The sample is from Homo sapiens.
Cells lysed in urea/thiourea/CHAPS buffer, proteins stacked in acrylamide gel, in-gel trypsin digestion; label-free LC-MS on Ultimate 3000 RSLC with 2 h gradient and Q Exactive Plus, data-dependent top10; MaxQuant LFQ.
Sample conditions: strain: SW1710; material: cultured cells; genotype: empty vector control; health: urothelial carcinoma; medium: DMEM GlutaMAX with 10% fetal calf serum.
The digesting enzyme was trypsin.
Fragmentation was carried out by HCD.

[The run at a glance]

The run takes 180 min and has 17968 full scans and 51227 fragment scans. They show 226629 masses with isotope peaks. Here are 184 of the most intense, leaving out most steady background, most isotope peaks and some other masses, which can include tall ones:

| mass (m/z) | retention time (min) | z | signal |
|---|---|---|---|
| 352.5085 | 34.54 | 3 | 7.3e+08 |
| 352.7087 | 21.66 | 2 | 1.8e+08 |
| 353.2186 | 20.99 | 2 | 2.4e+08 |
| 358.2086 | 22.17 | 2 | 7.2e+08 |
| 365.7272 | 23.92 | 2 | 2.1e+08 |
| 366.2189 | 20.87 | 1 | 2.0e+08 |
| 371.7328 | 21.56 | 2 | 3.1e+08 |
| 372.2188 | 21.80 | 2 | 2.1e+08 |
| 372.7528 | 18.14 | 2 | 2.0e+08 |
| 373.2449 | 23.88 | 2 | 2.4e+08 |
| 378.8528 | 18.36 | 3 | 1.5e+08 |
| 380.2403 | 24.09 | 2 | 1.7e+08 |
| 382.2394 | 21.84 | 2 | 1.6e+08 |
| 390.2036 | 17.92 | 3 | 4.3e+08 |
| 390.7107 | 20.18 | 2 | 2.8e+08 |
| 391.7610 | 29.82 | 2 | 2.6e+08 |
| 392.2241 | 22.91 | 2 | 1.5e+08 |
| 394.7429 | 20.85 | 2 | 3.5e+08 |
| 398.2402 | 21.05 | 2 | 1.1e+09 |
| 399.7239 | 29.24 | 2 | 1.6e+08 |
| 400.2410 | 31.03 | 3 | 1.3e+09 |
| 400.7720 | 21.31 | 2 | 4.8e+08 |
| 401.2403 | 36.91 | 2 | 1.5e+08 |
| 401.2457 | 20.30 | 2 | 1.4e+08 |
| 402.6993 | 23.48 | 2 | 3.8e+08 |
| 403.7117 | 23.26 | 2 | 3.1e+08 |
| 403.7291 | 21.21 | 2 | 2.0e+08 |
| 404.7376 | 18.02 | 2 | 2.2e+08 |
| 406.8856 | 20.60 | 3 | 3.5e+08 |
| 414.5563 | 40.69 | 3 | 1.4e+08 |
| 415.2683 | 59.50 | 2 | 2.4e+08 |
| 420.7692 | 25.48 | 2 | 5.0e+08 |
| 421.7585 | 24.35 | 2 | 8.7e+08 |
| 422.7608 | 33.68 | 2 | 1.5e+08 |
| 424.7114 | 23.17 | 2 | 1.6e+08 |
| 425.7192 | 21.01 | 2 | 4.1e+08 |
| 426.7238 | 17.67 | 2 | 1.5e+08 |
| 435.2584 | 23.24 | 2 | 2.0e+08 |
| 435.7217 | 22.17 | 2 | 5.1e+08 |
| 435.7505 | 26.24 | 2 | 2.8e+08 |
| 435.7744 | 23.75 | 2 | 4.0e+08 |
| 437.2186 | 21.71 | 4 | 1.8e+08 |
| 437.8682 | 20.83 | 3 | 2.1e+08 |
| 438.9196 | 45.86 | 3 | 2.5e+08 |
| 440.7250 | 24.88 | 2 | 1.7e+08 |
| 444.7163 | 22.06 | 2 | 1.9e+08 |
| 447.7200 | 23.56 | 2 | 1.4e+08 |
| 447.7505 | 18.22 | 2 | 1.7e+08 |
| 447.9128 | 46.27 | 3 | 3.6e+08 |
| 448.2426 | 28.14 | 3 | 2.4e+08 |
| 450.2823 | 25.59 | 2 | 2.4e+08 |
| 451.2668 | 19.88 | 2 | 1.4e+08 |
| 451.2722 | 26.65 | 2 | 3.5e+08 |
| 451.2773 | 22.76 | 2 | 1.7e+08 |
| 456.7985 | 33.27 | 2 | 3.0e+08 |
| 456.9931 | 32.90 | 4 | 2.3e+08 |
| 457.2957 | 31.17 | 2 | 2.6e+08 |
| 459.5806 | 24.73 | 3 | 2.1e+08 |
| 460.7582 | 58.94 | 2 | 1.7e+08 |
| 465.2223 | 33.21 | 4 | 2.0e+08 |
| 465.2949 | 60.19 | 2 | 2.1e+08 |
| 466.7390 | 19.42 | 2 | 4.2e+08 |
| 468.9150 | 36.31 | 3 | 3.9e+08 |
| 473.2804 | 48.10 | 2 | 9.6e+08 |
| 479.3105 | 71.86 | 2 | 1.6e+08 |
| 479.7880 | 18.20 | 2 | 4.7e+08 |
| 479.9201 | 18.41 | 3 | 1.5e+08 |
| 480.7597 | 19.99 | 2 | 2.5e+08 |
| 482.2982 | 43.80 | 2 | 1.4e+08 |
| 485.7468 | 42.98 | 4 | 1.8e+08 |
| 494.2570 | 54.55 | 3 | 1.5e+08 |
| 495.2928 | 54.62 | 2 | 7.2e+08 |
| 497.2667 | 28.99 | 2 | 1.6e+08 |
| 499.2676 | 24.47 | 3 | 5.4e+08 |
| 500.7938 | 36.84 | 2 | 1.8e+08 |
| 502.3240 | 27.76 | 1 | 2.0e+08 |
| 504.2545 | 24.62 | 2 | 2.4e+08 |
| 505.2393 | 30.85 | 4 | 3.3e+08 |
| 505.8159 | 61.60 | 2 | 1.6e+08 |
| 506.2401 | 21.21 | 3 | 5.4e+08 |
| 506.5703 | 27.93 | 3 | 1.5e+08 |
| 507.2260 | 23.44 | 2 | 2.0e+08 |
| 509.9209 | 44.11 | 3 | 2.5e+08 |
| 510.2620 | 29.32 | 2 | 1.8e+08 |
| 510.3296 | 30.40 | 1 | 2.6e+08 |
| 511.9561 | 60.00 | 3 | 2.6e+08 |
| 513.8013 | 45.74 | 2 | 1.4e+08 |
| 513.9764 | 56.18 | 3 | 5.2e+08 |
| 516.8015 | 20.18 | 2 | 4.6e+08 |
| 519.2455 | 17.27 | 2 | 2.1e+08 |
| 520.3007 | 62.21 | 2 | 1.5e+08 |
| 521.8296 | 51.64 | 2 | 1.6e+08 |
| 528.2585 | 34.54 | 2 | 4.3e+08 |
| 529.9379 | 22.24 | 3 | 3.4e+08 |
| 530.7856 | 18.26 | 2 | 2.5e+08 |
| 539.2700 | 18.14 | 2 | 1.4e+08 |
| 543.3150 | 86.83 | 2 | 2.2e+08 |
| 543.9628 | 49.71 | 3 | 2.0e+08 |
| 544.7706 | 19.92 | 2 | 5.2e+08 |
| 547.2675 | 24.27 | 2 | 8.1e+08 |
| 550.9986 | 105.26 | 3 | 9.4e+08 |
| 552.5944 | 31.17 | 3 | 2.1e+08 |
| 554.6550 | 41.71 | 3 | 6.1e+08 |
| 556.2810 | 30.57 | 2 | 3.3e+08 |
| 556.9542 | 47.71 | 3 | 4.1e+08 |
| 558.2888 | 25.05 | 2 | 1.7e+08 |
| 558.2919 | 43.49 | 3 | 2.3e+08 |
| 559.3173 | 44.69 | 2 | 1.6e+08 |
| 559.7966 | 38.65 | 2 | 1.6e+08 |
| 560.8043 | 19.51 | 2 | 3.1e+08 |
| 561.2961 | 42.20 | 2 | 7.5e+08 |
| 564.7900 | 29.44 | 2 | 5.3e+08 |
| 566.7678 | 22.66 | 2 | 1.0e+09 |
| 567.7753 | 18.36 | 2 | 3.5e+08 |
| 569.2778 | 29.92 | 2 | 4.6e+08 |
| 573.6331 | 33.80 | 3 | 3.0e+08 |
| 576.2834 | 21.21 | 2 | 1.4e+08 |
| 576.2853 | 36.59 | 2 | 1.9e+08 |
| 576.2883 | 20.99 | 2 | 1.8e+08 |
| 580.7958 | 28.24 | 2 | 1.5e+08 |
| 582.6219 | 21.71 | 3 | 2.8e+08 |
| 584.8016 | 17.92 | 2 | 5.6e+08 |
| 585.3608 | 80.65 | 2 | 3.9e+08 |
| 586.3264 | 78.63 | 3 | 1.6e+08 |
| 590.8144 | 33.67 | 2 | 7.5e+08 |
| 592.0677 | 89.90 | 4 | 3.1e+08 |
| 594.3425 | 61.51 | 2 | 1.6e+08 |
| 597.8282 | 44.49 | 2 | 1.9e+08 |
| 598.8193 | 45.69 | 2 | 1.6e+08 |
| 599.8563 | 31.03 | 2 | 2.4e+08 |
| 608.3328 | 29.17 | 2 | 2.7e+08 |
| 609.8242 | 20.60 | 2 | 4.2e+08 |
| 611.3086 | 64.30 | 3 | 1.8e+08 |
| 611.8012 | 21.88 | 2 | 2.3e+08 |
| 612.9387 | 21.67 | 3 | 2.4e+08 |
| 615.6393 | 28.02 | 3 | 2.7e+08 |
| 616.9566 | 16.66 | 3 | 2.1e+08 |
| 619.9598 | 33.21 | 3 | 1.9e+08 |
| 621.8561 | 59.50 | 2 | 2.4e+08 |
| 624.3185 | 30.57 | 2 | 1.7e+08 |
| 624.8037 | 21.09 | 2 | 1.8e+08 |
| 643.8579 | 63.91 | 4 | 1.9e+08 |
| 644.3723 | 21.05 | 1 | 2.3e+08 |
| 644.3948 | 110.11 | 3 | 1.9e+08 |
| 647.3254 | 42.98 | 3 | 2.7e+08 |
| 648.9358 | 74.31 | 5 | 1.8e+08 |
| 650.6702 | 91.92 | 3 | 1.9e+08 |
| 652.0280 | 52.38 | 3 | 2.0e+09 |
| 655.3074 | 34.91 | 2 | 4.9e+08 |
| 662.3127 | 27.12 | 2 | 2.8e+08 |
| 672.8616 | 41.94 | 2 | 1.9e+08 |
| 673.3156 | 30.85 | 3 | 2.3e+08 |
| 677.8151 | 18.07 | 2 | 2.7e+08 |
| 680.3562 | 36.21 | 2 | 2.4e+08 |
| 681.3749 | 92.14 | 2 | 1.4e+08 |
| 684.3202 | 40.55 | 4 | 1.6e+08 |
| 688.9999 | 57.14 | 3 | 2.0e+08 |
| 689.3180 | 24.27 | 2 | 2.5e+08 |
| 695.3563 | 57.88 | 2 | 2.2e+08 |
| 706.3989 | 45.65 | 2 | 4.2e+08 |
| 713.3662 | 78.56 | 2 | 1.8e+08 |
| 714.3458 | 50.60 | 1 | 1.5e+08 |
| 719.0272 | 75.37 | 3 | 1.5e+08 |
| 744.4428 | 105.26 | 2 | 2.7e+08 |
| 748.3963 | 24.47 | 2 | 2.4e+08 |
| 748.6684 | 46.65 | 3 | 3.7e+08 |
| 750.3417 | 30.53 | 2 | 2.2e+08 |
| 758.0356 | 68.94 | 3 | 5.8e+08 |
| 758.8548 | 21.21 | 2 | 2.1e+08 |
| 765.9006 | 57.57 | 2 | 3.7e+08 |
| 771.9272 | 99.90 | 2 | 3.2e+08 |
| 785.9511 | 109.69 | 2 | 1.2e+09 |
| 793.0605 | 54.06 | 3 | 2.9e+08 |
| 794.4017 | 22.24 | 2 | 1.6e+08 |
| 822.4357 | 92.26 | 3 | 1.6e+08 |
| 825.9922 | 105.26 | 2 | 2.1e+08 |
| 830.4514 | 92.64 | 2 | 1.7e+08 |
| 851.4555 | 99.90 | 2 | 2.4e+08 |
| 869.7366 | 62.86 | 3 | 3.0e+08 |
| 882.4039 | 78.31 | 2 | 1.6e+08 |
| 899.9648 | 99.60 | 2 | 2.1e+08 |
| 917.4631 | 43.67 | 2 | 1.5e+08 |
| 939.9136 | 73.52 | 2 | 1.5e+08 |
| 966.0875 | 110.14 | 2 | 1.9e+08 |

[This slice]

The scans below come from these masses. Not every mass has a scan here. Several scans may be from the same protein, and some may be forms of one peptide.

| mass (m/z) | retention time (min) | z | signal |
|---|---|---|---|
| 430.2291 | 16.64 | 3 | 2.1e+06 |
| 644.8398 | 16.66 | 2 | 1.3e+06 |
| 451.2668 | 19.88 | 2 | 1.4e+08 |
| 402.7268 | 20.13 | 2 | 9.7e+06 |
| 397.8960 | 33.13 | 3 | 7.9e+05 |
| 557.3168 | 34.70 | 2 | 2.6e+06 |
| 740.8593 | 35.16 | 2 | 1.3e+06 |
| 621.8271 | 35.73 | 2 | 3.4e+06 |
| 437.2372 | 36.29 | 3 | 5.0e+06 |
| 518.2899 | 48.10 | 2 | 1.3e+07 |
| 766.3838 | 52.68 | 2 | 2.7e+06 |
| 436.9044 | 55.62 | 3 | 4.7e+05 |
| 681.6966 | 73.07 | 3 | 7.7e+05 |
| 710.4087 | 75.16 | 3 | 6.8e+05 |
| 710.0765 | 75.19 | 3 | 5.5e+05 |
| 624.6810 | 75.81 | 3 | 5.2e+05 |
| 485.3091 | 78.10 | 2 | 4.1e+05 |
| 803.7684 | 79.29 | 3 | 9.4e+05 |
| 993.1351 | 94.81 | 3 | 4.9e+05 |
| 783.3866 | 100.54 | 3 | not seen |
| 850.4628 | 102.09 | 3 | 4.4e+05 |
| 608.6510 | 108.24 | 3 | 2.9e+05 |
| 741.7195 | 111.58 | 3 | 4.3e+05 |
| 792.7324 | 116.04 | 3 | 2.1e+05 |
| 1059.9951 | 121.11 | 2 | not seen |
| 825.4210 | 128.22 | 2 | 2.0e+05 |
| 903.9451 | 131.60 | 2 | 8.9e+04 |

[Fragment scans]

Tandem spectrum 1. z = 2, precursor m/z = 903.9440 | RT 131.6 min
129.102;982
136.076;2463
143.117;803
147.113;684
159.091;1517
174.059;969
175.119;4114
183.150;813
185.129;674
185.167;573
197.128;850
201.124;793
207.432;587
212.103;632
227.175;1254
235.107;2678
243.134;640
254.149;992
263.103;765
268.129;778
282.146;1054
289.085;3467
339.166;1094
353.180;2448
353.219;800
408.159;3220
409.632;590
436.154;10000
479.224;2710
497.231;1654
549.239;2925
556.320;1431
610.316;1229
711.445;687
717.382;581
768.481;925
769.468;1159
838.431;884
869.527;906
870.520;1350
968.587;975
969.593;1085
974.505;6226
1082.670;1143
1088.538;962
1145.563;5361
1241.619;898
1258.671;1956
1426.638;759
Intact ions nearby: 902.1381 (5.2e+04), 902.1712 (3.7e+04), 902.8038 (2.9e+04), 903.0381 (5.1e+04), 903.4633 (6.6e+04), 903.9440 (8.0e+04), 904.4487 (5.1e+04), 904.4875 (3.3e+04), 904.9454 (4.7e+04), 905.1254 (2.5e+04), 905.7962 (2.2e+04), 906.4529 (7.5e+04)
Interpreted peaks: y(1) +R = 175.119, y(5) = 556.320, y(9) = 974.505, y(11) +GN = 1145.563, b(1) +(ac)-M = 174.059, b(2) +D = 289.085, b(3) +F = 436.154, b(4) +L = 549.239, y(12)-NH3 = 1241.619, a(3) = 408.159, PV internal = 197.128, NP internal = 212.103, LL internal = 227.175, FS internal = 235.107, PVG internal = 254.149, DF internal = 263.103
Potential peptides: {"(ac)-MDFLLGNPFSSPVGQR": "99%"}

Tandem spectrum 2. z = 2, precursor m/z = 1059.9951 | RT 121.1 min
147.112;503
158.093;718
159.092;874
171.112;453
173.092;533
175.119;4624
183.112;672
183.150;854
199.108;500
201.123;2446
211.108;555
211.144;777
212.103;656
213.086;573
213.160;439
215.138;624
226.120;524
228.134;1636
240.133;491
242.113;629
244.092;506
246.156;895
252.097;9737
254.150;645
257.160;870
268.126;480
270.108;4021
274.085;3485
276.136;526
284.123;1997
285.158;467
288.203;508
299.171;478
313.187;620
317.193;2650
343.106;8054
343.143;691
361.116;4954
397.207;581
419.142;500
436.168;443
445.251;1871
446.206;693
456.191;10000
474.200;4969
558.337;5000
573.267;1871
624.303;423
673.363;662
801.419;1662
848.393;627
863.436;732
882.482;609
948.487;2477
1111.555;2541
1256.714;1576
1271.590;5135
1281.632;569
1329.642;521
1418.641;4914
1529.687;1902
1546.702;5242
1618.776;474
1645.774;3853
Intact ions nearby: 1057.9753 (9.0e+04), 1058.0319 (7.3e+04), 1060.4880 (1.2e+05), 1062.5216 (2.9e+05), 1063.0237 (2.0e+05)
Interpreted peaks: y(1) +R = 175.119, y(2) +A = 246.156, y(3) +A = 317.193, y(4) +Q = 445.251, y(5) +L = 558.337, y(6) +D = 673.363, y(7) +Q = 801.419, y(8) +F = 948.487, y(9) +Y = 1111.555, y(10) +C(cam) = 1271.590, y(11) +F = 1418.641, y(12) +Q = 1546.702, y(13) +V = 1645.774, b(2) +(ac)-AC(cam) = 274.085, b(3) +S = 361.116, b(4) +I = 474.200, b(5) +V = 573.267, b(7) +QF = 848.393, y(1)-NH3 = 158.093, y(12)-NH3 = 1529.687, b(3)-H2O = 343.106, b(4)-H2O = 456.191, a(4) = 446.206, SI-H2O internal = 183.112, SI internal = 201.123, IV internal = 213.160, VQ internal = 228.134, QD internal = 244.092, QF internal = 276.136, LQA internal = 313.187
Potential peptides: {"(ac)-AC(cam)SIVQFC(cam)YFQDLQAAR": "99%"}

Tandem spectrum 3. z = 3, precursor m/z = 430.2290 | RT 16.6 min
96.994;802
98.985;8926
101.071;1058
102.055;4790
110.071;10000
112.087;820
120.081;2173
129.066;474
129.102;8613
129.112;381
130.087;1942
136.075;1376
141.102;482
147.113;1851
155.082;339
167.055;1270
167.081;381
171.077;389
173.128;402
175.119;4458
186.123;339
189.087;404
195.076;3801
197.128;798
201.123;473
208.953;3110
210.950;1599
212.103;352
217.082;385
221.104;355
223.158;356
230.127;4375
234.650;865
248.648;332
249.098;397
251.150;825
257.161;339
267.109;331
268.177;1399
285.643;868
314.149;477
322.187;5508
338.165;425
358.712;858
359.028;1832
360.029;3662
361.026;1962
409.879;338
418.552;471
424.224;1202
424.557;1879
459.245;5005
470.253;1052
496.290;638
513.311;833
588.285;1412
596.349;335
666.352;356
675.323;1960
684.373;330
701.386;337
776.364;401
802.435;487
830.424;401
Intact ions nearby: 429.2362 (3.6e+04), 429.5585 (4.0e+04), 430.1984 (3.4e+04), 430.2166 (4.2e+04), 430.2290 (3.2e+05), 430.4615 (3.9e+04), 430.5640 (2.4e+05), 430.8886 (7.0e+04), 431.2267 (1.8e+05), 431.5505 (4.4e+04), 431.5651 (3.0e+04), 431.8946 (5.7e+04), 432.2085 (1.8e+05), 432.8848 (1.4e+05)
Interpreted peaks: y(1) +R = 175.119, y(2) +F = 322.187, y(3) +H = 459.245, y(3)++ = 230.127, y(4) +E = 588.285, y(5) +S = 675.323, y(5)++ = 338.165, y(6) +T = 776.364, b(4) = 513.311, b(4)++ = 257.161, b(6) +TS = 701.386, b(7) +E = 830.424, y(4)-H2O++ = 285.643, b(2)-NH3 = 268.177, b(4)-NH3 = 496.290, b(4)-NH3++ = 248.648, b(5)-H2O = 596.349, b(6)-NH3 = 684.373, a(7) = 802.435, precursor-H2O+++ = 424.224, precursor-NH3+++ = 424.557, TS-H2O internal = 171.077, TS internal = 189.087, SE internal = 217.082, EH-H2O internal = 249.098, EH internal = 267.109, imm. E = 102.055, imm. H = 110.071, imm. R-NH3 = 112.087, imm. F = 120.081, imm. R = 129.112
Potential peptides: {"KRVETSEHFR": "99%"}

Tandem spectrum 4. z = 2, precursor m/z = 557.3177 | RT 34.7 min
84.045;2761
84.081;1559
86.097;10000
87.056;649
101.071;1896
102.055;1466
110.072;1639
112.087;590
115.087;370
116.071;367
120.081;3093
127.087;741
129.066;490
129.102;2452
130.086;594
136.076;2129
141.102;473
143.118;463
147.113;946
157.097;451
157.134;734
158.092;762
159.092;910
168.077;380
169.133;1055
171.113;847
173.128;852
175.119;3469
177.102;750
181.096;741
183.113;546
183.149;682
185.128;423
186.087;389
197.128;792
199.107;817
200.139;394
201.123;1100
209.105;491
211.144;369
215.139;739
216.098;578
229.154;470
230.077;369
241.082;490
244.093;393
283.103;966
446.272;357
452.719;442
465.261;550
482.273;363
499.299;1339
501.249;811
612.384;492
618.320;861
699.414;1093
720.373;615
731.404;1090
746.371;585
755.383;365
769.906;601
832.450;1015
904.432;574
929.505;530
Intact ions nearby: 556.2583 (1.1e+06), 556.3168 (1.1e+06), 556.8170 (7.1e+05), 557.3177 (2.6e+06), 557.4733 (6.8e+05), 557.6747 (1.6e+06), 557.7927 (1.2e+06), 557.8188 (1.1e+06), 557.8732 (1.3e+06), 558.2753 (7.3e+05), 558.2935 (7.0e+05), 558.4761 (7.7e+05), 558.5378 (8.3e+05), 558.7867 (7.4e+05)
Interpreted peaks: y(1) +R = 175.119, y(5) = 618.320, y(6) +L = 731.404, y(7) +T = 832.450, y(8) +P = 929.505, b(2) +LA = 185.128, y(1)-NH3 = 158.092, a(2) = 157.134, imm. Q-NH3 = 84.045, imm. L/I = 86.097, imm. Q = 101.071, imm. R-NH3 = 112.087
Potential peptides: {"LAPTLSQLDR": "99%"}

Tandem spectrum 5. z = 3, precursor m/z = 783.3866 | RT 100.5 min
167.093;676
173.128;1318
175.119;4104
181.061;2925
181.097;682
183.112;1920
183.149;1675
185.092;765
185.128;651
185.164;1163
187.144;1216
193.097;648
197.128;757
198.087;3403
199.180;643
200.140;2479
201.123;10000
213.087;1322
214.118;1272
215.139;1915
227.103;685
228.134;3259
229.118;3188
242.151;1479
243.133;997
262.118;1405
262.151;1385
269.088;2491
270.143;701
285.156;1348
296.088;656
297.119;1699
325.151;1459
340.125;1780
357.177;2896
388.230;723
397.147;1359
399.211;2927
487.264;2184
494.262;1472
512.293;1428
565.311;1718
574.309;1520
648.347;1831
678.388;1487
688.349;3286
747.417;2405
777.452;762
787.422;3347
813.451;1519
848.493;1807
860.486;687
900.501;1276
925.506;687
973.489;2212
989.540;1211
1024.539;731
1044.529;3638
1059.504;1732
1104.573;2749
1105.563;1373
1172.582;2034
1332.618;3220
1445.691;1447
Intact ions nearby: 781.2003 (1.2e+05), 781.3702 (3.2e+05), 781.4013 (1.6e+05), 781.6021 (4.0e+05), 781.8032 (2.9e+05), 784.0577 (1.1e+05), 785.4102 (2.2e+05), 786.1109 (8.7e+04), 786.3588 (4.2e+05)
Interpreted peaks: y(1) +R = 175.119, y(2) +S = 262.151, y(3) +H = 399.211, y(4) +L = 512.293, y(7) +TSL = 813.451, y(8) +C(cam) = 973.489, y(9) +A = 1044.529, y(10) +Q = 1172.582, y(11) +C(cam) = 1332.618, y(12) +L = 1445.691, b(2) +DI = 229.118, b(3) +Q = 357.177, a(2) = 201.123, NLG internal = 285.156
Potential peptides: {"DIQVNLGYLC(cam)QAC(cam)TSLLHSR": "99%"}

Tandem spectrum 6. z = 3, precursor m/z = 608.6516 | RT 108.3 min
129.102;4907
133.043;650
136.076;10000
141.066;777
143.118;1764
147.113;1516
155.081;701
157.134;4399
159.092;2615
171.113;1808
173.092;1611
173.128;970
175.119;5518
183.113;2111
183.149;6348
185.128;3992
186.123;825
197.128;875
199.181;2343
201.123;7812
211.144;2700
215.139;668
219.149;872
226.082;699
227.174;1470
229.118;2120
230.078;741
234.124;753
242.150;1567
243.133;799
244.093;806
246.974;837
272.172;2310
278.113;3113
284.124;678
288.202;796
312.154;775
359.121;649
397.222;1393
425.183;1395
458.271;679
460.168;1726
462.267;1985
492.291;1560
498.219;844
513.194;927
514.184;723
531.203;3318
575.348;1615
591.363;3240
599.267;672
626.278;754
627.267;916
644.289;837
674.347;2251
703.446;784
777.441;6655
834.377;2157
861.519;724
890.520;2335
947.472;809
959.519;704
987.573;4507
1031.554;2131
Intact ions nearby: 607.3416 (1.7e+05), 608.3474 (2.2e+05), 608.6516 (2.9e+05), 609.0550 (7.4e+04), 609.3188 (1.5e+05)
Interpreted peaks: y(1) +R = 175.119, y(2) +P = 272.172, y(3)++ +V = 186.123, y(4) +S = 458.271, y(6) +SE = 674.347, y(7) +C(cam) = 834.377, y(8) +L = 947.472, b(2) +VA = 171.113, b(3) +A = 242.150, a(2) = 143.118, imm. C(cam) = 133.043
Potential peptides: {"VAAEFLFVLC(cam)SESVPR": "99%"}

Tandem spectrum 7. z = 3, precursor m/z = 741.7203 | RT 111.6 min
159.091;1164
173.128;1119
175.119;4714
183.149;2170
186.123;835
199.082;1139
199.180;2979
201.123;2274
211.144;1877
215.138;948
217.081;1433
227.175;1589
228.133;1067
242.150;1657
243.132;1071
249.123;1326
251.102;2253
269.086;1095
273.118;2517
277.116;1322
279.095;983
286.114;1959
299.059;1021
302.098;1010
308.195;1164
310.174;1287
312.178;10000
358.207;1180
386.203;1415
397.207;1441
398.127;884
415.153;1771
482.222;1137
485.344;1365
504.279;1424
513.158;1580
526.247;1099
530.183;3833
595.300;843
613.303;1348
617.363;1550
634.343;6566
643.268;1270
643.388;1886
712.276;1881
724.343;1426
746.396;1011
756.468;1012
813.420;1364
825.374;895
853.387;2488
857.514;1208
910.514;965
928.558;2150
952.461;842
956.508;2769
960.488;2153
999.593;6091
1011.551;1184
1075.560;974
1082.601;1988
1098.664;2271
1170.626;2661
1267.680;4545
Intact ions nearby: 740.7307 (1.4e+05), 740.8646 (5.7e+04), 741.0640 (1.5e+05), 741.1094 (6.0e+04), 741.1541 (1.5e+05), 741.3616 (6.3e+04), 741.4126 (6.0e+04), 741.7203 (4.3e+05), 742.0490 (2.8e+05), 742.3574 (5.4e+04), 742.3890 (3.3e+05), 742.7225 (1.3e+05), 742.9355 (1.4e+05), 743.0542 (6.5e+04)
Interpreted peaks: y(1) +R = 175.119, y(2) +H = 312.178, y(5) +SVD = 613.303, y(7) +TV = 813.420, y(8) +F = 960.488, y(10) +PL = 1170.626, y(11) +P = 1267.680, y(11)++ = 634.343, b(2) +(cam)-NN = 286.114, b(3) +E = 415.153, b(4) +D = 530.183, b(5) +I = 643.268, y(5)-H2O = 595.300, b(2)-NH3 = 269.086, b(3)-NH3 = 398.127, b(4)-NH3 = 513.158, b(7)-H2O = 825.374, IS-CO internal = 173.128, IP-CO internal = 183.149, II-CO internal = 199.180, IS internal = 201.123, IP internal = 211.144, II internal = 227.175, FT internal = 249.123, IPP internal = 308.195
Potential peptides: {"(cam)-NNEDISIIPPLFTVSVDHR": "70%"}

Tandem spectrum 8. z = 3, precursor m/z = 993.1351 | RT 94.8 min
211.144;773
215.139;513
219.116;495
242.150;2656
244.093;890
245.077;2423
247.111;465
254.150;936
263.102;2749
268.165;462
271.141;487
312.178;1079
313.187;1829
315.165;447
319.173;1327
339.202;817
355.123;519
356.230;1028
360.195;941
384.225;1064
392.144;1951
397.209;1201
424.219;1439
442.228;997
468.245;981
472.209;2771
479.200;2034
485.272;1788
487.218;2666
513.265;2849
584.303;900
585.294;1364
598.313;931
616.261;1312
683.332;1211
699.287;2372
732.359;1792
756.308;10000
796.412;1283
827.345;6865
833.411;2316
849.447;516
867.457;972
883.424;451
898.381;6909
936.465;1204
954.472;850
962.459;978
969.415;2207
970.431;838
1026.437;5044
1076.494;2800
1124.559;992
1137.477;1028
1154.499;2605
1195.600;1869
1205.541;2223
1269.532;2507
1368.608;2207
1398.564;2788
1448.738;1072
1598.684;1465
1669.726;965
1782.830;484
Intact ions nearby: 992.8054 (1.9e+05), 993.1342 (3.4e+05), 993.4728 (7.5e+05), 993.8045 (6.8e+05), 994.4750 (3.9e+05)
Interpreted peaks: y(3) +GSR = 319.173, y(4) +C(cam) = 479.200, y(6) +GY = 699.287, y(7) +G = 756.308, y(8) +A = 827.345, y(9) +A = 898.381, y(10) +A = 969.415, y(11) +G = 1026.437, y(12) +Q = 1154.499, y(13) +D = 1269.532, y(14) +E = 1398.564, y(16) +SI = 1598.684, y(17) +A = 1669.726, y(18) +L = 1782.830, y(29)++ = 1368.608, b(3) +GLA = 242.150, b(4) +A = 313.187, b(5) +A = 384.225, b(6) +E = 513.265, b(13) = 1124.559, b(14) +A = 1195.600, y(12)-NH3 = 1137.477, b(17)-H2O = 1448.738, a(5) = 356.230, a(6) = 485.272, DQ internal = 244.093, ED internal = 245.077, GAAA internal = 271.141
Potential peptides: {"GLAAAEPTAN(deam)GGLALASIEDQGAAAGGYC(cam)GSR": "90%"}

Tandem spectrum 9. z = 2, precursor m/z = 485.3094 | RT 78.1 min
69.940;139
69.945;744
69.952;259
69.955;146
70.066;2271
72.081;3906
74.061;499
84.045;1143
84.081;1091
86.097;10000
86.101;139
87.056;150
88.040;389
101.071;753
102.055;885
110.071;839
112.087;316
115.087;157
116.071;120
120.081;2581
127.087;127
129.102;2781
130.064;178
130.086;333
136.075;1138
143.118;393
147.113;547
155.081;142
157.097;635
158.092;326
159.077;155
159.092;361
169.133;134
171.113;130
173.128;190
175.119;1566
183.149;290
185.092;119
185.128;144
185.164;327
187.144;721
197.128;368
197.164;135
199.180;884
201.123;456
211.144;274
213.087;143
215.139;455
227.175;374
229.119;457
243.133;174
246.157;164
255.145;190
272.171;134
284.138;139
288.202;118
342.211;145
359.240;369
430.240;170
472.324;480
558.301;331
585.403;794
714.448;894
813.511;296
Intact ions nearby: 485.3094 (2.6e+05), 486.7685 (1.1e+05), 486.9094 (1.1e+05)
Interpreted peaks: y(1) +R = 175.119, y(2) +A = 246.157, y(3) +L = 359.240, y(4) +L = 472.324, y(5) +L = 585.403, y(6) +E = 714.448, y(7) +V = 813.511, b(2) +GV = 157.097, y(1)-NH3 = 158.092, y(3)-NH3 = 342.211, a(2) = 129.102, LA internal = 185.128, LL-CO internal = 199.180, VE-CO internal = 201.123, EL-CO internal = 215.139, LL internal = 227.175, VE internal = 229.119, EL internal = 243.133, imm. V = 72.081, imm. E-H2O = 84.045, imm. L/I = 86.097, imm. E = 102.055, imm. R-NH3 = 112.087
Potential peptides: {"GVVELLLAR": "99%"}

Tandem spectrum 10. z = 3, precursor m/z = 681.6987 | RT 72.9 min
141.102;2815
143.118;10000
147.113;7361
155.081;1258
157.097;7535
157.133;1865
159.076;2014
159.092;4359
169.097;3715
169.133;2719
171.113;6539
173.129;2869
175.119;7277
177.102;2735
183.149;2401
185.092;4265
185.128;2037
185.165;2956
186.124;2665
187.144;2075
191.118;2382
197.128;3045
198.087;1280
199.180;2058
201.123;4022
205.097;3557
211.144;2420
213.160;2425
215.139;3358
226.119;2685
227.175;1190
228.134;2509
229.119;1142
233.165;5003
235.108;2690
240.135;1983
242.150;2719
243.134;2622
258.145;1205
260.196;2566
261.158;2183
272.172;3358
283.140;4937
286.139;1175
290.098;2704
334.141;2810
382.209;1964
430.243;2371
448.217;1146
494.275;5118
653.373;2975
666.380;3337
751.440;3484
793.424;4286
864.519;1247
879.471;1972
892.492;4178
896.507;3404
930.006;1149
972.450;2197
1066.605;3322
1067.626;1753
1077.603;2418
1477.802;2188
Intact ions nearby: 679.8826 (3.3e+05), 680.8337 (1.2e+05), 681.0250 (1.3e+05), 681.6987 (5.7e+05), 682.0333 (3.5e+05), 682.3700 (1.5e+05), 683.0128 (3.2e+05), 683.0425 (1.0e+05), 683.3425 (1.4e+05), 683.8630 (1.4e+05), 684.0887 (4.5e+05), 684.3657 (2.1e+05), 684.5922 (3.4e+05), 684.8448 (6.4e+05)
Interpreted peaks: y(1) +R = 175.119, y(4) +VGY = 494.275, y(7) +AID = 793.424, y(8) +V = 892.492, y(9) +K(cam) = 1077.603, y(13) = 1477.802, y(17)++ = 930.006, b(2) +SP = 185.092, a(2) = 157.097
Potential peptides: {"SPPGQVTEAVK(cam)VAIDVGYR": "40%"}

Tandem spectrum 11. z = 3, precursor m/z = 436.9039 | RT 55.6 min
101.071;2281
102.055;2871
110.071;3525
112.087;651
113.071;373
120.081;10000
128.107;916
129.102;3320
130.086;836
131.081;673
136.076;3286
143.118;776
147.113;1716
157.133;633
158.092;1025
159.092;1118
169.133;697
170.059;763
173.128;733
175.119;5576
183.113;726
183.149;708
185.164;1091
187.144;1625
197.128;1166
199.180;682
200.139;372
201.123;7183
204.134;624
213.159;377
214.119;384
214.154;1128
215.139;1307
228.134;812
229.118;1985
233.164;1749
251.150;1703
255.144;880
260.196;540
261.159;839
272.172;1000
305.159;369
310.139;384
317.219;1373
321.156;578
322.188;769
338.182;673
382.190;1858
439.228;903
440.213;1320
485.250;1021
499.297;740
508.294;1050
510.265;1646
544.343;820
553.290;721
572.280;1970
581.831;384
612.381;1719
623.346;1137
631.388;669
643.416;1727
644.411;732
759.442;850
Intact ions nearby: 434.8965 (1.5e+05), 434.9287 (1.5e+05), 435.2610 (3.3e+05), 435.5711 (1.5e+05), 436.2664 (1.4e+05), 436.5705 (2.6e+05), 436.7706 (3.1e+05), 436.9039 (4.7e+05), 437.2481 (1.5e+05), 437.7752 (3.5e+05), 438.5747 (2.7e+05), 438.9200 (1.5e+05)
Interpreted peaks: y(1) +R = 175.119, y(2) +F = 322.188, y(3) +Y = 485.250, y(4) +S = 572.280, b(2) +LH = 251.150, b(3) +M = 382.190, y(1)-NH3 = 158.092, y(2)-NH3 = 305.159, imm. Q = 101.071, imm. H = 110.071, imm. R-NH3 = 112.087, imm. F = 120.081, imm. Y = 136.076
Potential peptides: {"LHMLQISYFR selected as M+1": "80%", "VTLSAAPPSYFR": "10%"}
The evidence is split between these peptides.

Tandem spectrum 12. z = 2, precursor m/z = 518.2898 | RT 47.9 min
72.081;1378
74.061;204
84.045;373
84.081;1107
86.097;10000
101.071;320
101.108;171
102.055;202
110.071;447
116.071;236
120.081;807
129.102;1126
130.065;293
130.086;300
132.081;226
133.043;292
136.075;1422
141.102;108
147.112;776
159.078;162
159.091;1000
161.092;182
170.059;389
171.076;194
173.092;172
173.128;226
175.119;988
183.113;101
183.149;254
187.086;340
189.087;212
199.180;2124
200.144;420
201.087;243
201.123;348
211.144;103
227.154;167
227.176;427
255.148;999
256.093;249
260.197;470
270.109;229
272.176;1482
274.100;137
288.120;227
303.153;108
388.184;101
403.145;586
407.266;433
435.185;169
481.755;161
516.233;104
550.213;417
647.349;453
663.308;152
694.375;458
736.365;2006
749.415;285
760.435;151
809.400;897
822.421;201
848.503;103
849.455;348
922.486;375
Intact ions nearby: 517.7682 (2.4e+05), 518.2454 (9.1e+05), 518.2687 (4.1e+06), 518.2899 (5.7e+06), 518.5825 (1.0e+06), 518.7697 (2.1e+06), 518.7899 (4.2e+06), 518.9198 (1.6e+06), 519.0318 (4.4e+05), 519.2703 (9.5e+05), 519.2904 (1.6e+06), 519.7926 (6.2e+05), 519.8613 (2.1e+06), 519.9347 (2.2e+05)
Interpreted peaks: y(1) +K = 147.112, y(2) +I = 260.197, y(3) +F = 407.266, y(6) +SAE = 694.375, y(7) +D = 809.400, y(8) +L = 922.486, b(2) +IL = 227.176, y(1)-H2O = 129.102, y(1)-NH3 = 130.086, a(2) = 199.180, SA internal = 159.078, AE-CO internal = 173.092, AE internal = 201.087, DSA-H2O internal = 256.093, SAE-H2O internal = 270.109, DSA internal = 274.100, SAE internal = 288.120, DSAE internal = 403.145, SAEF internal = 435.185, imm. E-H2O = 84.045, imm. K-NH3 = 84.081, imm. L/I = 86.097, imm. K = 101.108, imm. E = 102.055, imm. F = 120.081
Potential peptides: {"ILDSAEFIK": "99%"}

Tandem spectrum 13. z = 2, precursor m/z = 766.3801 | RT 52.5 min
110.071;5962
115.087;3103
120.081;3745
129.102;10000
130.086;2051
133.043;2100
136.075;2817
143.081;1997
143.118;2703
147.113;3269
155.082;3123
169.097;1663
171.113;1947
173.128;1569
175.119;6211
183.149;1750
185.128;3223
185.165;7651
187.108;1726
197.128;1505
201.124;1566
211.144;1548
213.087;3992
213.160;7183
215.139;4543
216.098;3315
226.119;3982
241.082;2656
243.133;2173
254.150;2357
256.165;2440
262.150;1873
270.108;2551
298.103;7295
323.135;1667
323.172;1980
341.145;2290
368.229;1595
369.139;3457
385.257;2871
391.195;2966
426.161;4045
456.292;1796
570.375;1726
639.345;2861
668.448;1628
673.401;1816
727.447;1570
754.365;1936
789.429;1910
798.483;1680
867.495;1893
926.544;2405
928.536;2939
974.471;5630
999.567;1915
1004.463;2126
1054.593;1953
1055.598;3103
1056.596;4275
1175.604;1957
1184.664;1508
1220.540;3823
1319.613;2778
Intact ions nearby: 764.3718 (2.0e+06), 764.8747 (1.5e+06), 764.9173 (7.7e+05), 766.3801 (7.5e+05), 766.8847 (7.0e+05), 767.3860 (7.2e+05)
Interpreted peaks: y(1) +R = 175.119, y(2) +S = 262.150, y(5) +TYI = 639.345, y(6) +D = 754.365, y(8) +SY = 1004.463, y(10) +SE = 1220.540, y(11) +V = 1319.613, b(2) +LV = 213.160, a(2) = 185.165, imm. Y = 136.075
Potential peptides: {"LVVSESYDTYISR": "90%"}

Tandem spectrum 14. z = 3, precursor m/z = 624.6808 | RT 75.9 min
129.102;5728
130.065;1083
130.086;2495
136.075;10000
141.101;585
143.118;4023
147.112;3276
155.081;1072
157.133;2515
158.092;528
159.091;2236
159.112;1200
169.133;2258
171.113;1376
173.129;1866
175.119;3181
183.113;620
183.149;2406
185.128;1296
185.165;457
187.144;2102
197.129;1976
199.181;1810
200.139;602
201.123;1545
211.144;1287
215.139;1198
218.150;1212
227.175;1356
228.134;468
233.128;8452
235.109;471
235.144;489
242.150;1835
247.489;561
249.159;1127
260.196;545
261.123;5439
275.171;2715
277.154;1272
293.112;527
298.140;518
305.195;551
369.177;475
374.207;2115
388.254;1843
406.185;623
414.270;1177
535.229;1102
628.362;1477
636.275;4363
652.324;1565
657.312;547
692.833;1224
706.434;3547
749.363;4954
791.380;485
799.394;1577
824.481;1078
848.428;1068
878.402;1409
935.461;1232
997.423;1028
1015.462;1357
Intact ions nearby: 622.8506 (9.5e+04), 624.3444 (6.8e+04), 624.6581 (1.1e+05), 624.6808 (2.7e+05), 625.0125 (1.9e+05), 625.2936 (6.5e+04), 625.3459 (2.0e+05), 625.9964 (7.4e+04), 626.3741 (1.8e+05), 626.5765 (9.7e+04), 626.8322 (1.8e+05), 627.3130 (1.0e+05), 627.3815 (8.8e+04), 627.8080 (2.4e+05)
Interpreted peaks: y(1) +R = 175.119, y(3) +C(cam)A = 406.185, y(4) +E = 535.229, y(5) +T = 636.275, y(6) +L = 749.363, y(7) +V = 848.428, y(8) +S = 935.461, b(6) = 628.362, b(8) +PV = 824.481, y(1)-NH3 = 158.092
Potential peptides: {"LKESVAPVLSVLTEC(cam)AR": "99%"}

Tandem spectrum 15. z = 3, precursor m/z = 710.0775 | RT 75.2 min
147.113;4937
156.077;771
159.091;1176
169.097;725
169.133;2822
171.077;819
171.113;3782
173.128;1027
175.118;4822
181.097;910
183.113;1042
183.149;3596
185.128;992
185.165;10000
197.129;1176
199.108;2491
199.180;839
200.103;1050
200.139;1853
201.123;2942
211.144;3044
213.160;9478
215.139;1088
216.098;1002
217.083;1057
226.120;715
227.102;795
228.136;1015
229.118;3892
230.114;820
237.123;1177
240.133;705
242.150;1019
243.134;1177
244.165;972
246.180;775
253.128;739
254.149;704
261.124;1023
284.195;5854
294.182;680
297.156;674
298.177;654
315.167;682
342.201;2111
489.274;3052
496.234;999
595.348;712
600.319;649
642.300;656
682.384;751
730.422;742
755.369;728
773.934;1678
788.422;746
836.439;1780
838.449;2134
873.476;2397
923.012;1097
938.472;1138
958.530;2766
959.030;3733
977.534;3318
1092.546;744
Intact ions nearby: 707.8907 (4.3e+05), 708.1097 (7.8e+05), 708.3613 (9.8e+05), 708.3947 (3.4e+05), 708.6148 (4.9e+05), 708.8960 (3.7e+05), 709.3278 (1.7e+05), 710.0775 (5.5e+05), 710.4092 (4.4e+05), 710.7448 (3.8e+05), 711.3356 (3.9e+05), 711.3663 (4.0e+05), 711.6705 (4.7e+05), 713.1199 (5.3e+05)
Interpreted peaks: y(1) +K = 147.113, y(2) +V = 246.180, y(13)++ = 730.422, y(14)++ +S = 773.934, y(17)++ +VAQ = 923.012, y(18)++ +A = 958.530, b(2) +LV = 213.160, b(3) +A = 284.195, b(9) = 873.476, a(2) = 185.165, AVA internal = 242.150, SIN-H2O internal = 297.156, SIN internal = 315.167, PLRVES internal = 682.384, y(18)++ 13C = 959.030
Potential peptides: {"LVAVAQSGFPLRVESINTVK": "90%"}

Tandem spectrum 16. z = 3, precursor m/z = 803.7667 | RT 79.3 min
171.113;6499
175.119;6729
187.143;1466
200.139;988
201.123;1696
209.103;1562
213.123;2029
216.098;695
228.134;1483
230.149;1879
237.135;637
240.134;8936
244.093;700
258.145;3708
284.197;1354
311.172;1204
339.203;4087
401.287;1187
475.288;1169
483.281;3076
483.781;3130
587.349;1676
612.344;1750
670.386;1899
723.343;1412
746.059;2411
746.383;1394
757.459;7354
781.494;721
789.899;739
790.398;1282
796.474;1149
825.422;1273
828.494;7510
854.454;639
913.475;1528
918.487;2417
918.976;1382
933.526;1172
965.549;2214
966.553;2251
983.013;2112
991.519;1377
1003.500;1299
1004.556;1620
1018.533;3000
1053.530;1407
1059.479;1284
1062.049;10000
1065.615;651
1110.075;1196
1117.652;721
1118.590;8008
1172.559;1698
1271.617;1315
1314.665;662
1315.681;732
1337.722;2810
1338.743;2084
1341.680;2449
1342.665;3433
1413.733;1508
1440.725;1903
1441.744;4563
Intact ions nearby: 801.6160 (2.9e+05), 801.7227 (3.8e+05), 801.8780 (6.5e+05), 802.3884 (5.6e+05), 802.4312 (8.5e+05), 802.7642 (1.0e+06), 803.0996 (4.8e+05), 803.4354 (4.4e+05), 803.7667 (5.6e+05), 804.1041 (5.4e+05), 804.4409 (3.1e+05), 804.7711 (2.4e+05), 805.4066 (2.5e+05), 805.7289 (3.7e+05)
Interpreted peaks: y(4) = 475.288, y(5) +H = 612.344, y(7) +AI = 796.474, y(8) +H = 933.526, y(9) +A = 1004.556, y(10) +L = 1117.652, y(12) +GY = 1337.722, y(17)++ = 913.475, y(19)++ +GV = 991.519, b(1) +(cam)-I = 171.113, b(2) +S = 258.145, y(16)-NH3++ = 854.454, y(19)-NH3++ = 983.013, y(20)-NH3++ = 1018.533, b(2)-H2O = 240.134, b(3)-H2O = 339.203, a(2) = 230.149, VAG internal = 228.134
Potential peptides: {"(cam)-ISVAGVTSSNVGYLAHAIHQVTK": "85%"}

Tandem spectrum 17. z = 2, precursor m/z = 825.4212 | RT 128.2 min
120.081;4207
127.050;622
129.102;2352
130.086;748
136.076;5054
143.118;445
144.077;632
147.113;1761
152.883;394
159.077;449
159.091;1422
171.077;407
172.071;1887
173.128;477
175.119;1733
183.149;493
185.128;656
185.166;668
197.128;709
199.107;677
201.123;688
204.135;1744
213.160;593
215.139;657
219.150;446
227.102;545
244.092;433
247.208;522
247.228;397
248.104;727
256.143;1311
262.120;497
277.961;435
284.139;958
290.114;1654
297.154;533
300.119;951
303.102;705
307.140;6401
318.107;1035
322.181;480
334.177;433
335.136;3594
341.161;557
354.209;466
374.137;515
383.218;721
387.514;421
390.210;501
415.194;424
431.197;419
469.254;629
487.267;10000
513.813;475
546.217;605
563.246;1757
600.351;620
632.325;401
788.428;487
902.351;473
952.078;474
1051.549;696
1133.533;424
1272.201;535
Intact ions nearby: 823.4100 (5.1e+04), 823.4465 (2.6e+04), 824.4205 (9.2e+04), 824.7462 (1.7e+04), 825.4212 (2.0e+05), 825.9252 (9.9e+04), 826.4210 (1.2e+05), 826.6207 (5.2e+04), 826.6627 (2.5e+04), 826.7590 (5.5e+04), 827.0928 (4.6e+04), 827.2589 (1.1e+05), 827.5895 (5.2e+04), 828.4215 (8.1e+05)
Interpreted peaks: y(1) +K = 147.113, y(2) +G = 204.135, y(3) +W = 390.210, y(4) +P = 487.267, y(5) +I = 600.351, y(7) +TS = 788.428, b(1) +(cam)-N = 172.071, b(2) +Y = 335.136, b(4) +LD = 563.246, y(1)-H2O = 129.102, y(1)-NH3 = 130.086, y(4)-H2O = 469.254, b(2)-NH3 = 318.107, b(3)-NH3 = 431.197, b(4)-NH3 = 546.217, a(1) = 144.077, a(2) = 307.140, SI-CO internal = 173.128, LT-H2O internal = 197.128, SI internal = 201.123, LT internal = 215.139, PW-CO internal = 256.143, PW internal = 284.139, PWG internal = 341.161, imm. Y = 136.076, imm. W = 159.091
Potential peptides: {"(cam)-NYLDWLTSIPWGK": "85%"}

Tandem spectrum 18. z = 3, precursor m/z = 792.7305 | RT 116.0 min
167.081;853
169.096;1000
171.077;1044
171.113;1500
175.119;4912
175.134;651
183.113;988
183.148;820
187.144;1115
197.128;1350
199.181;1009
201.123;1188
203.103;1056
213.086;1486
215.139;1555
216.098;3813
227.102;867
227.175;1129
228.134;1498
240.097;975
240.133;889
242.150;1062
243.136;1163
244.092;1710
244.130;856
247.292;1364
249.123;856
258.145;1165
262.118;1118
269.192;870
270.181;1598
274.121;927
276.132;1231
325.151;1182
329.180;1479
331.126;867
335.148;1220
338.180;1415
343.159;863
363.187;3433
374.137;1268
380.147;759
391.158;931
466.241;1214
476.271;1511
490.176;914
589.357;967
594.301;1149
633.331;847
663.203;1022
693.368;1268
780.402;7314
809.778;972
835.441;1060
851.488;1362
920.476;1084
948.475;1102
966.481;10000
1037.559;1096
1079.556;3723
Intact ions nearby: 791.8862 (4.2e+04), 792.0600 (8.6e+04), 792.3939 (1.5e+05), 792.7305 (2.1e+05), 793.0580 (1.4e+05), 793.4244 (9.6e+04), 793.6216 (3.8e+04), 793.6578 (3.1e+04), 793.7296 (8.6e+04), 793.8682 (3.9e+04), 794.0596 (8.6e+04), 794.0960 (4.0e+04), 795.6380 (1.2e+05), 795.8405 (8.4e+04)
Interpreted peaks: y(1) +R = 175.119, y(2) +Y = 338.180, y(3) +Q = 466.241, y(5) +NL = 693.368, y(6) +S = 780.402, y(7) +W = 966.481, y(8) +I = 1079.556, b(2) +LG = 171.113, b(3) +V = 270.181, y(7)-H2O = 948.475
Potential peptides: {"LGVFC(cam)FSQENIIWSNLQYR selected as M+2": "98%"}

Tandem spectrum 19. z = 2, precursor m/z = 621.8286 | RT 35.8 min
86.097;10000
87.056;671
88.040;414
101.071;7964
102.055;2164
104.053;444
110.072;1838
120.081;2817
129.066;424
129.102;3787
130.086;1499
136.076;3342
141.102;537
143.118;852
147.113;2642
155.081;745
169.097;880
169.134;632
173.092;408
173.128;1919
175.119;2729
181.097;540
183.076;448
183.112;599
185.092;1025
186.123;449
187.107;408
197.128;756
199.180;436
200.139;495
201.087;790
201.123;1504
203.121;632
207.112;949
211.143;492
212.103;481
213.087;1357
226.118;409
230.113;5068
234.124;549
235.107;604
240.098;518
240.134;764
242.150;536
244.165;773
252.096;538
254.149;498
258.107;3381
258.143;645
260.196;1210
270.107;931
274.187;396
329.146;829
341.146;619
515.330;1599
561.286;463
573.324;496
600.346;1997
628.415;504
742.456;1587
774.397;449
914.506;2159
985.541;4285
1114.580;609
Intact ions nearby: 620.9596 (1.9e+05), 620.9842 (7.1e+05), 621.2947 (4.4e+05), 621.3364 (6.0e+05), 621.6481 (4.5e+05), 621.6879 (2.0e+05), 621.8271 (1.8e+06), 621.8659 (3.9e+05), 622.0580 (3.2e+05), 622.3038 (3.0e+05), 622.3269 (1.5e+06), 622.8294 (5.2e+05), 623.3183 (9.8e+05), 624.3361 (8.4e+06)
Interpreted peaks: y(1) +R = 175.119, y(2) +V = 274.187, y(5) +GAL = 515.330, y(6) +L = 628.415, y(7) +N = 742.456, y(9) +GD = 914.506, y(10) +A = 985.541, y(11) +E = 1114.580, b(1) +(cam)-A = 129.066, b(2) +E = 258.107, b(3) +A = 329.146, b(2)-H2O = 240.098, a(1) = 101.071, a(2) = 230.113, EA-CO internal = 173.092, EA-H2O internal = 183.076, EA internal = 201.087, LGA internal = 242.150, imm. L/I = 86.097, imm. N = 87.056, imm. D = 88.040, imm. E = 102.055
Potential peptides: {"(cam)-AEAGDNLGALVR": "85%"}

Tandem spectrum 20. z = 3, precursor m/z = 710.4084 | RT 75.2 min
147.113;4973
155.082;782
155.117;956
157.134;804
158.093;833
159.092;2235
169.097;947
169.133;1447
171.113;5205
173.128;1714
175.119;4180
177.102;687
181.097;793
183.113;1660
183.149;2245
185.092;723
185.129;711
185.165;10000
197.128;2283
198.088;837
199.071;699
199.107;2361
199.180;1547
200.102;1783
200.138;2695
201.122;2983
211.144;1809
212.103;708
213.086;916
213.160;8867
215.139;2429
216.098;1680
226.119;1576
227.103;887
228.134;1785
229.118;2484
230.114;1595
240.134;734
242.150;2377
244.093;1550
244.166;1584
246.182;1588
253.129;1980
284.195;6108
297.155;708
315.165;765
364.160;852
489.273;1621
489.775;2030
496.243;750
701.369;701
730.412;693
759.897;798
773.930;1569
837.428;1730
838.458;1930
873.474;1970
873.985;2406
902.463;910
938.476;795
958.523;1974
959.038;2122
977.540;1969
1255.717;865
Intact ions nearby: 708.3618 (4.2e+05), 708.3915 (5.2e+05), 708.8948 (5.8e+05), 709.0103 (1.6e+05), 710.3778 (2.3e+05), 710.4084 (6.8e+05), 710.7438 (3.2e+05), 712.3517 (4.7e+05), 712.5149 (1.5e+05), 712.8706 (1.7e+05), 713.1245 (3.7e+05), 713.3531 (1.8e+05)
Interpreted peaks: y(1) +K = 147.113, y(2) +V = 246.182, y(11) = 1255.717, y(13)++ +GF = 730.412, y(14)++ +S = 773.930, y(18)++ = 958.523, b(2) +LV = 213.160, b(3) +A = 284.195, b(9) = 873.474, a(2) = 185.165, AVA internal = 242.150, SIN-H2O internal = 297.155, SIN internal = 315.165
Potential peptides: {"LVAVAQSGFPLRVESINTVK selected as M+1": "60%", "LVAVAQ(deam)SGFPLRVESINTVK": "30%"}
The 1 Da shift has two readings: isotope or deamidation.

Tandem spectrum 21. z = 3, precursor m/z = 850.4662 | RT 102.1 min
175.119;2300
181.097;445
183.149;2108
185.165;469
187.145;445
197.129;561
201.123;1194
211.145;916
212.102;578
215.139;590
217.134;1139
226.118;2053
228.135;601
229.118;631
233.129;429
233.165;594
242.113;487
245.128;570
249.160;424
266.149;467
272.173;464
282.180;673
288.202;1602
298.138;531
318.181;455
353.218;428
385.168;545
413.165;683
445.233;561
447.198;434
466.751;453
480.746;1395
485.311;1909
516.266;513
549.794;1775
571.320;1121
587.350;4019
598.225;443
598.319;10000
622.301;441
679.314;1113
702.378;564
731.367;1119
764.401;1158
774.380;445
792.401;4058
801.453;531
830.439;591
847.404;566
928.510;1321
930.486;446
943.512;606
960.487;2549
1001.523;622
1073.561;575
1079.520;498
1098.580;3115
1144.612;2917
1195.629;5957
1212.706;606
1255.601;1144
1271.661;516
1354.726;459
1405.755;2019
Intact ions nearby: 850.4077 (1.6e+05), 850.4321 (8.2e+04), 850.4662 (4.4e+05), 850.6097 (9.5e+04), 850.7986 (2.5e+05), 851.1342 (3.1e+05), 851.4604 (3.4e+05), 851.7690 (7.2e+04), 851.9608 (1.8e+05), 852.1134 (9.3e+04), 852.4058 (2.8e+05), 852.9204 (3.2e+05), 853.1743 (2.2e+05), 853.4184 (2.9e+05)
Interpreted peaks: y(1) +R = 175.119, y(2) +I = 288.202, y(5) +GLE = 587.350, y(6) +D = 702.378, y(7) +V = 801.453, y(8) +E = 930.486, y(9) +A = 1001.523, y(10) +P = 1098.580, y(10)++ = 549.794, y(11) +P = 1195.629, y(11)++ = 598.319, y(13) +PI = 1405.755, b(6) = 622.301, b(7) +G = 679.314, b(8) +L = 792.401, b(9)++ +P = 445.233, b(10) +A = 960.487, b(10)++ = 480.746, b(11) +L = 1073.561, b(12) +A = 1144.612, b(14) +PI = 1354.726, b(8)-H2O = 774.380, a(8) = 764.401, LP-CO internal = 183.149, EV-CO internal = 201.123, LP internal = 211.145, EV internal = 229.118, PPA internal = 266.149, LPA internal = 282.180, PAE internal = 298.138, PALA internal = 353.218
Potential peptides: {"LGDQHAGLPALAPIPPAEVDGLEIR": "99%"}

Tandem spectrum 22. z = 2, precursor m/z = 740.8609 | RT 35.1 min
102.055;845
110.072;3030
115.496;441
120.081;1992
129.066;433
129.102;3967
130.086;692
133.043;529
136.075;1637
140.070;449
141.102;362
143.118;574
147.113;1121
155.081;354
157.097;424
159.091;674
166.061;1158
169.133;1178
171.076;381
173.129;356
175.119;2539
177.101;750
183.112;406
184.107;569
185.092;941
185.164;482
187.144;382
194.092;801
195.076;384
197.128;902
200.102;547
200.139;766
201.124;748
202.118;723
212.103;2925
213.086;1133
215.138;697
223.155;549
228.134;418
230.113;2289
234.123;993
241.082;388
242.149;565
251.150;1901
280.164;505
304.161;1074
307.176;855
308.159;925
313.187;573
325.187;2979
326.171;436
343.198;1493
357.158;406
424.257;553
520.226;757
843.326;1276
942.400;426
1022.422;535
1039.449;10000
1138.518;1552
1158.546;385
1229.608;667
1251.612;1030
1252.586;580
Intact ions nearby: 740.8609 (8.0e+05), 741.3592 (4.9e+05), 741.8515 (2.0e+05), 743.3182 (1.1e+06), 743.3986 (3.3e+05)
Interpreted peaks: y(1) +R = 175.119, y(2) +E = 304.161, y(6) = 843.326, y(7) +V = 942.400, y(8) +P = 1039.449, y(8)++ = 520.226, y(9) +V = 1138.518, y(10) +I = 1251.612, b(2) +QT = 230.113, b(3) +I = 343.198, y(8)-NH3 = 1022.422, b(2)-H2O = 212.103, b(2)-NH3 = 213.086, b(3)-H2O = 325.187, b(3)-NH3 = 326.171, b(4)-H2O = 424.257, a(2) = 202.118, VP-CO internal = 169.133, TI-CO internal = 187.144, VP internal = 197.128, TI internal = 215.138, PVC(cam) internal = 357.158, imm. E = 102.055, imm. C(cam) = 133.043, imm. Y = 136.075
Potential peptides: {"QTIVPVC(cam)SYEER": "99%"}

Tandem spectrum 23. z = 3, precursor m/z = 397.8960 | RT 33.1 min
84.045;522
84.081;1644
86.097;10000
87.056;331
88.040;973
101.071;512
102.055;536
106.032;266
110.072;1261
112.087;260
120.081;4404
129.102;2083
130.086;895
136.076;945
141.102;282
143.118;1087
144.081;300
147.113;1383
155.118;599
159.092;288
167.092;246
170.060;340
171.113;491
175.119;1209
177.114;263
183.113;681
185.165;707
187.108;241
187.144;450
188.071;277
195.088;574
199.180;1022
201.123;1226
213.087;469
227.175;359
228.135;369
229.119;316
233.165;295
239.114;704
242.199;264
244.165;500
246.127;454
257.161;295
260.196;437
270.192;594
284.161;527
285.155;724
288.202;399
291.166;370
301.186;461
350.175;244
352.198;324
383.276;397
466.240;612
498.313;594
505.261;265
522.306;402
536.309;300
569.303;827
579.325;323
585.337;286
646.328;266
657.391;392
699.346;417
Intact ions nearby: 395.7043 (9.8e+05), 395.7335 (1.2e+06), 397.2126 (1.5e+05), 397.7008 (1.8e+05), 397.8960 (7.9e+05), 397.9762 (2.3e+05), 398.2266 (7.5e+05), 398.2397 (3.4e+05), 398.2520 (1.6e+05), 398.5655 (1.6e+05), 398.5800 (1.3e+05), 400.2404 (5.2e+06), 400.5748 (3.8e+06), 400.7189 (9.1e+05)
Against scan 12, this peptide measures about 156.10 Da heavier. Recurring here: that scan's y(1) and y(2). Moved by the same mass: scan 12's b(2) to 383.276 (b(3) here).
Interpreted peaks: y(1) +K = 147.113, y(2) +I = 260.196, y(4) +EF = 536.309, b(2) +RI = 270.192, b(3) +L = 383.276, b(5) +DS = 585.337, y(1)-H2O = 129.102, y(1)-NH3 = 130.086, a(2) = 242.199, IL-CO internal = 199.180, LD-CO internal = 201.123, IL internal = 227.175, LD internal = 229.119, imm. E-H2O = 84.045, imm. K-NH3 = 84.081, imm. L/I = 86.097, imm. D = 88.040, imm. E = 102.055, imm. R-NH3 = 112.087, imm. F = 120.081
Potential peptides: {"RILDSAEFIK": "99%"}

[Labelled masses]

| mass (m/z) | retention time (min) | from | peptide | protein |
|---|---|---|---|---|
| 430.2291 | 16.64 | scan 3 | KRVETSEHFR | TMPO |
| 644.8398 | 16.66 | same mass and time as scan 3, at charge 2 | KRVETSEHFR | TMPO |
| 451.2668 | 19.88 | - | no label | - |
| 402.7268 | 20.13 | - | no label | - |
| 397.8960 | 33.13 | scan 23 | RILDSAEFIK | GTF2I |
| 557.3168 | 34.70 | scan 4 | LAPTLSQLDR | ASCC2 |
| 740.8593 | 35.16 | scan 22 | QTIVPVC(cam)SYEER | GFRA1 (or a close relative) |
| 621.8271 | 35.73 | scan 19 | (cam)-AEAGDNLGALVR | TUFM |
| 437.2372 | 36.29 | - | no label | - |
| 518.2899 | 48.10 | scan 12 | ILDSAEFIK | GTF2I |
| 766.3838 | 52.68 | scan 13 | LVVSESYDTYISR | UBASH3B |
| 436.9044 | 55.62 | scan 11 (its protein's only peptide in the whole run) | LHMLQISYFR selected as M+1 (uncertain) | PROCR, if the peptide is right (rests on one peptide) |
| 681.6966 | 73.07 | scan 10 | SPPGQVTEAVK(cam)VAIDVGYR (only a guess) | AKR1B1, if the peptide is right |
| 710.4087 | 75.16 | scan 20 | LVAVAQSGFPLRVESINTVK selected as M+1 (uncertain) | REPS1 |
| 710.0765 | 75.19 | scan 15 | LVAVAQSGFPLRVESINTVK | REPS1 |
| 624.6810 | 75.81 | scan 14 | LKESVAPVLSVLTEC(cam)AR | RIC8A |
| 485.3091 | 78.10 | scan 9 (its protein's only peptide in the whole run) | GVVELLLAR | RIPK4 (rests on one peptide) |
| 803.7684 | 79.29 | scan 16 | (cam)-ISVAGVTSSNVGYLAHAIHQVTK | GOT2 |
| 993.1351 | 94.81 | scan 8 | GLAAAEPTAN(deam)GGLALASIEDQGAAAGGYC(cam)GSR | SLC1A5 |
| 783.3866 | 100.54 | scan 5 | DIQVNLGYLC(cam)QAC(cam)TSLLHSR | NUP188 |
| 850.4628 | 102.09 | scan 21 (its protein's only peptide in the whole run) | LGDQHAGLPALAPIPPAEVDGLEIR | THBS3 (rests on one peptide) |
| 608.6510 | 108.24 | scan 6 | VAAEFLFVLC(cam)SESVPR | RIC8A |
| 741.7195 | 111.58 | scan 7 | (cam)-NNEDISIIPPLFTVSVDHR (uncertain) | SSR4, if the peptide is right |
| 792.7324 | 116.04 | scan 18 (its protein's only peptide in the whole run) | LGVFC(cam)FSQENIIWSNLQYR selected as M+2 | THBS3 (rests on one peptide) |
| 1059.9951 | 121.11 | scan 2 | (ac)-AC(cam)SIVQFC(cam)YFQDLQAAR | RAB3GAP2 |
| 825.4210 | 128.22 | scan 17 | (cam)-NYLDWLTSIPWGK | LONP1 |
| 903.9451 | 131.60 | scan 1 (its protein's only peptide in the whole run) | (ac)-MDFLLGNPFSSPVGQR | TOM1 (rests on one peptide) |

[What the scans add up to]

- Scans 6 and 14: 2 peptides of Chaperone Ric-8A (RIC8A, Q9NPQ8). These scans cover residues 327-343 and 391-406 of its 531 residues.
- Scans 12 and 23: 2 peptides of General transcription factor II-I (GTF2I, P78347). These scans cover residues 928-937 of its 998 residues.
- Scans 18 and 21: 2 peptides of Thrombospondin-3 (THBS3, P49746). These scans cover residues 147-171 and 917-935 of its 956 residues.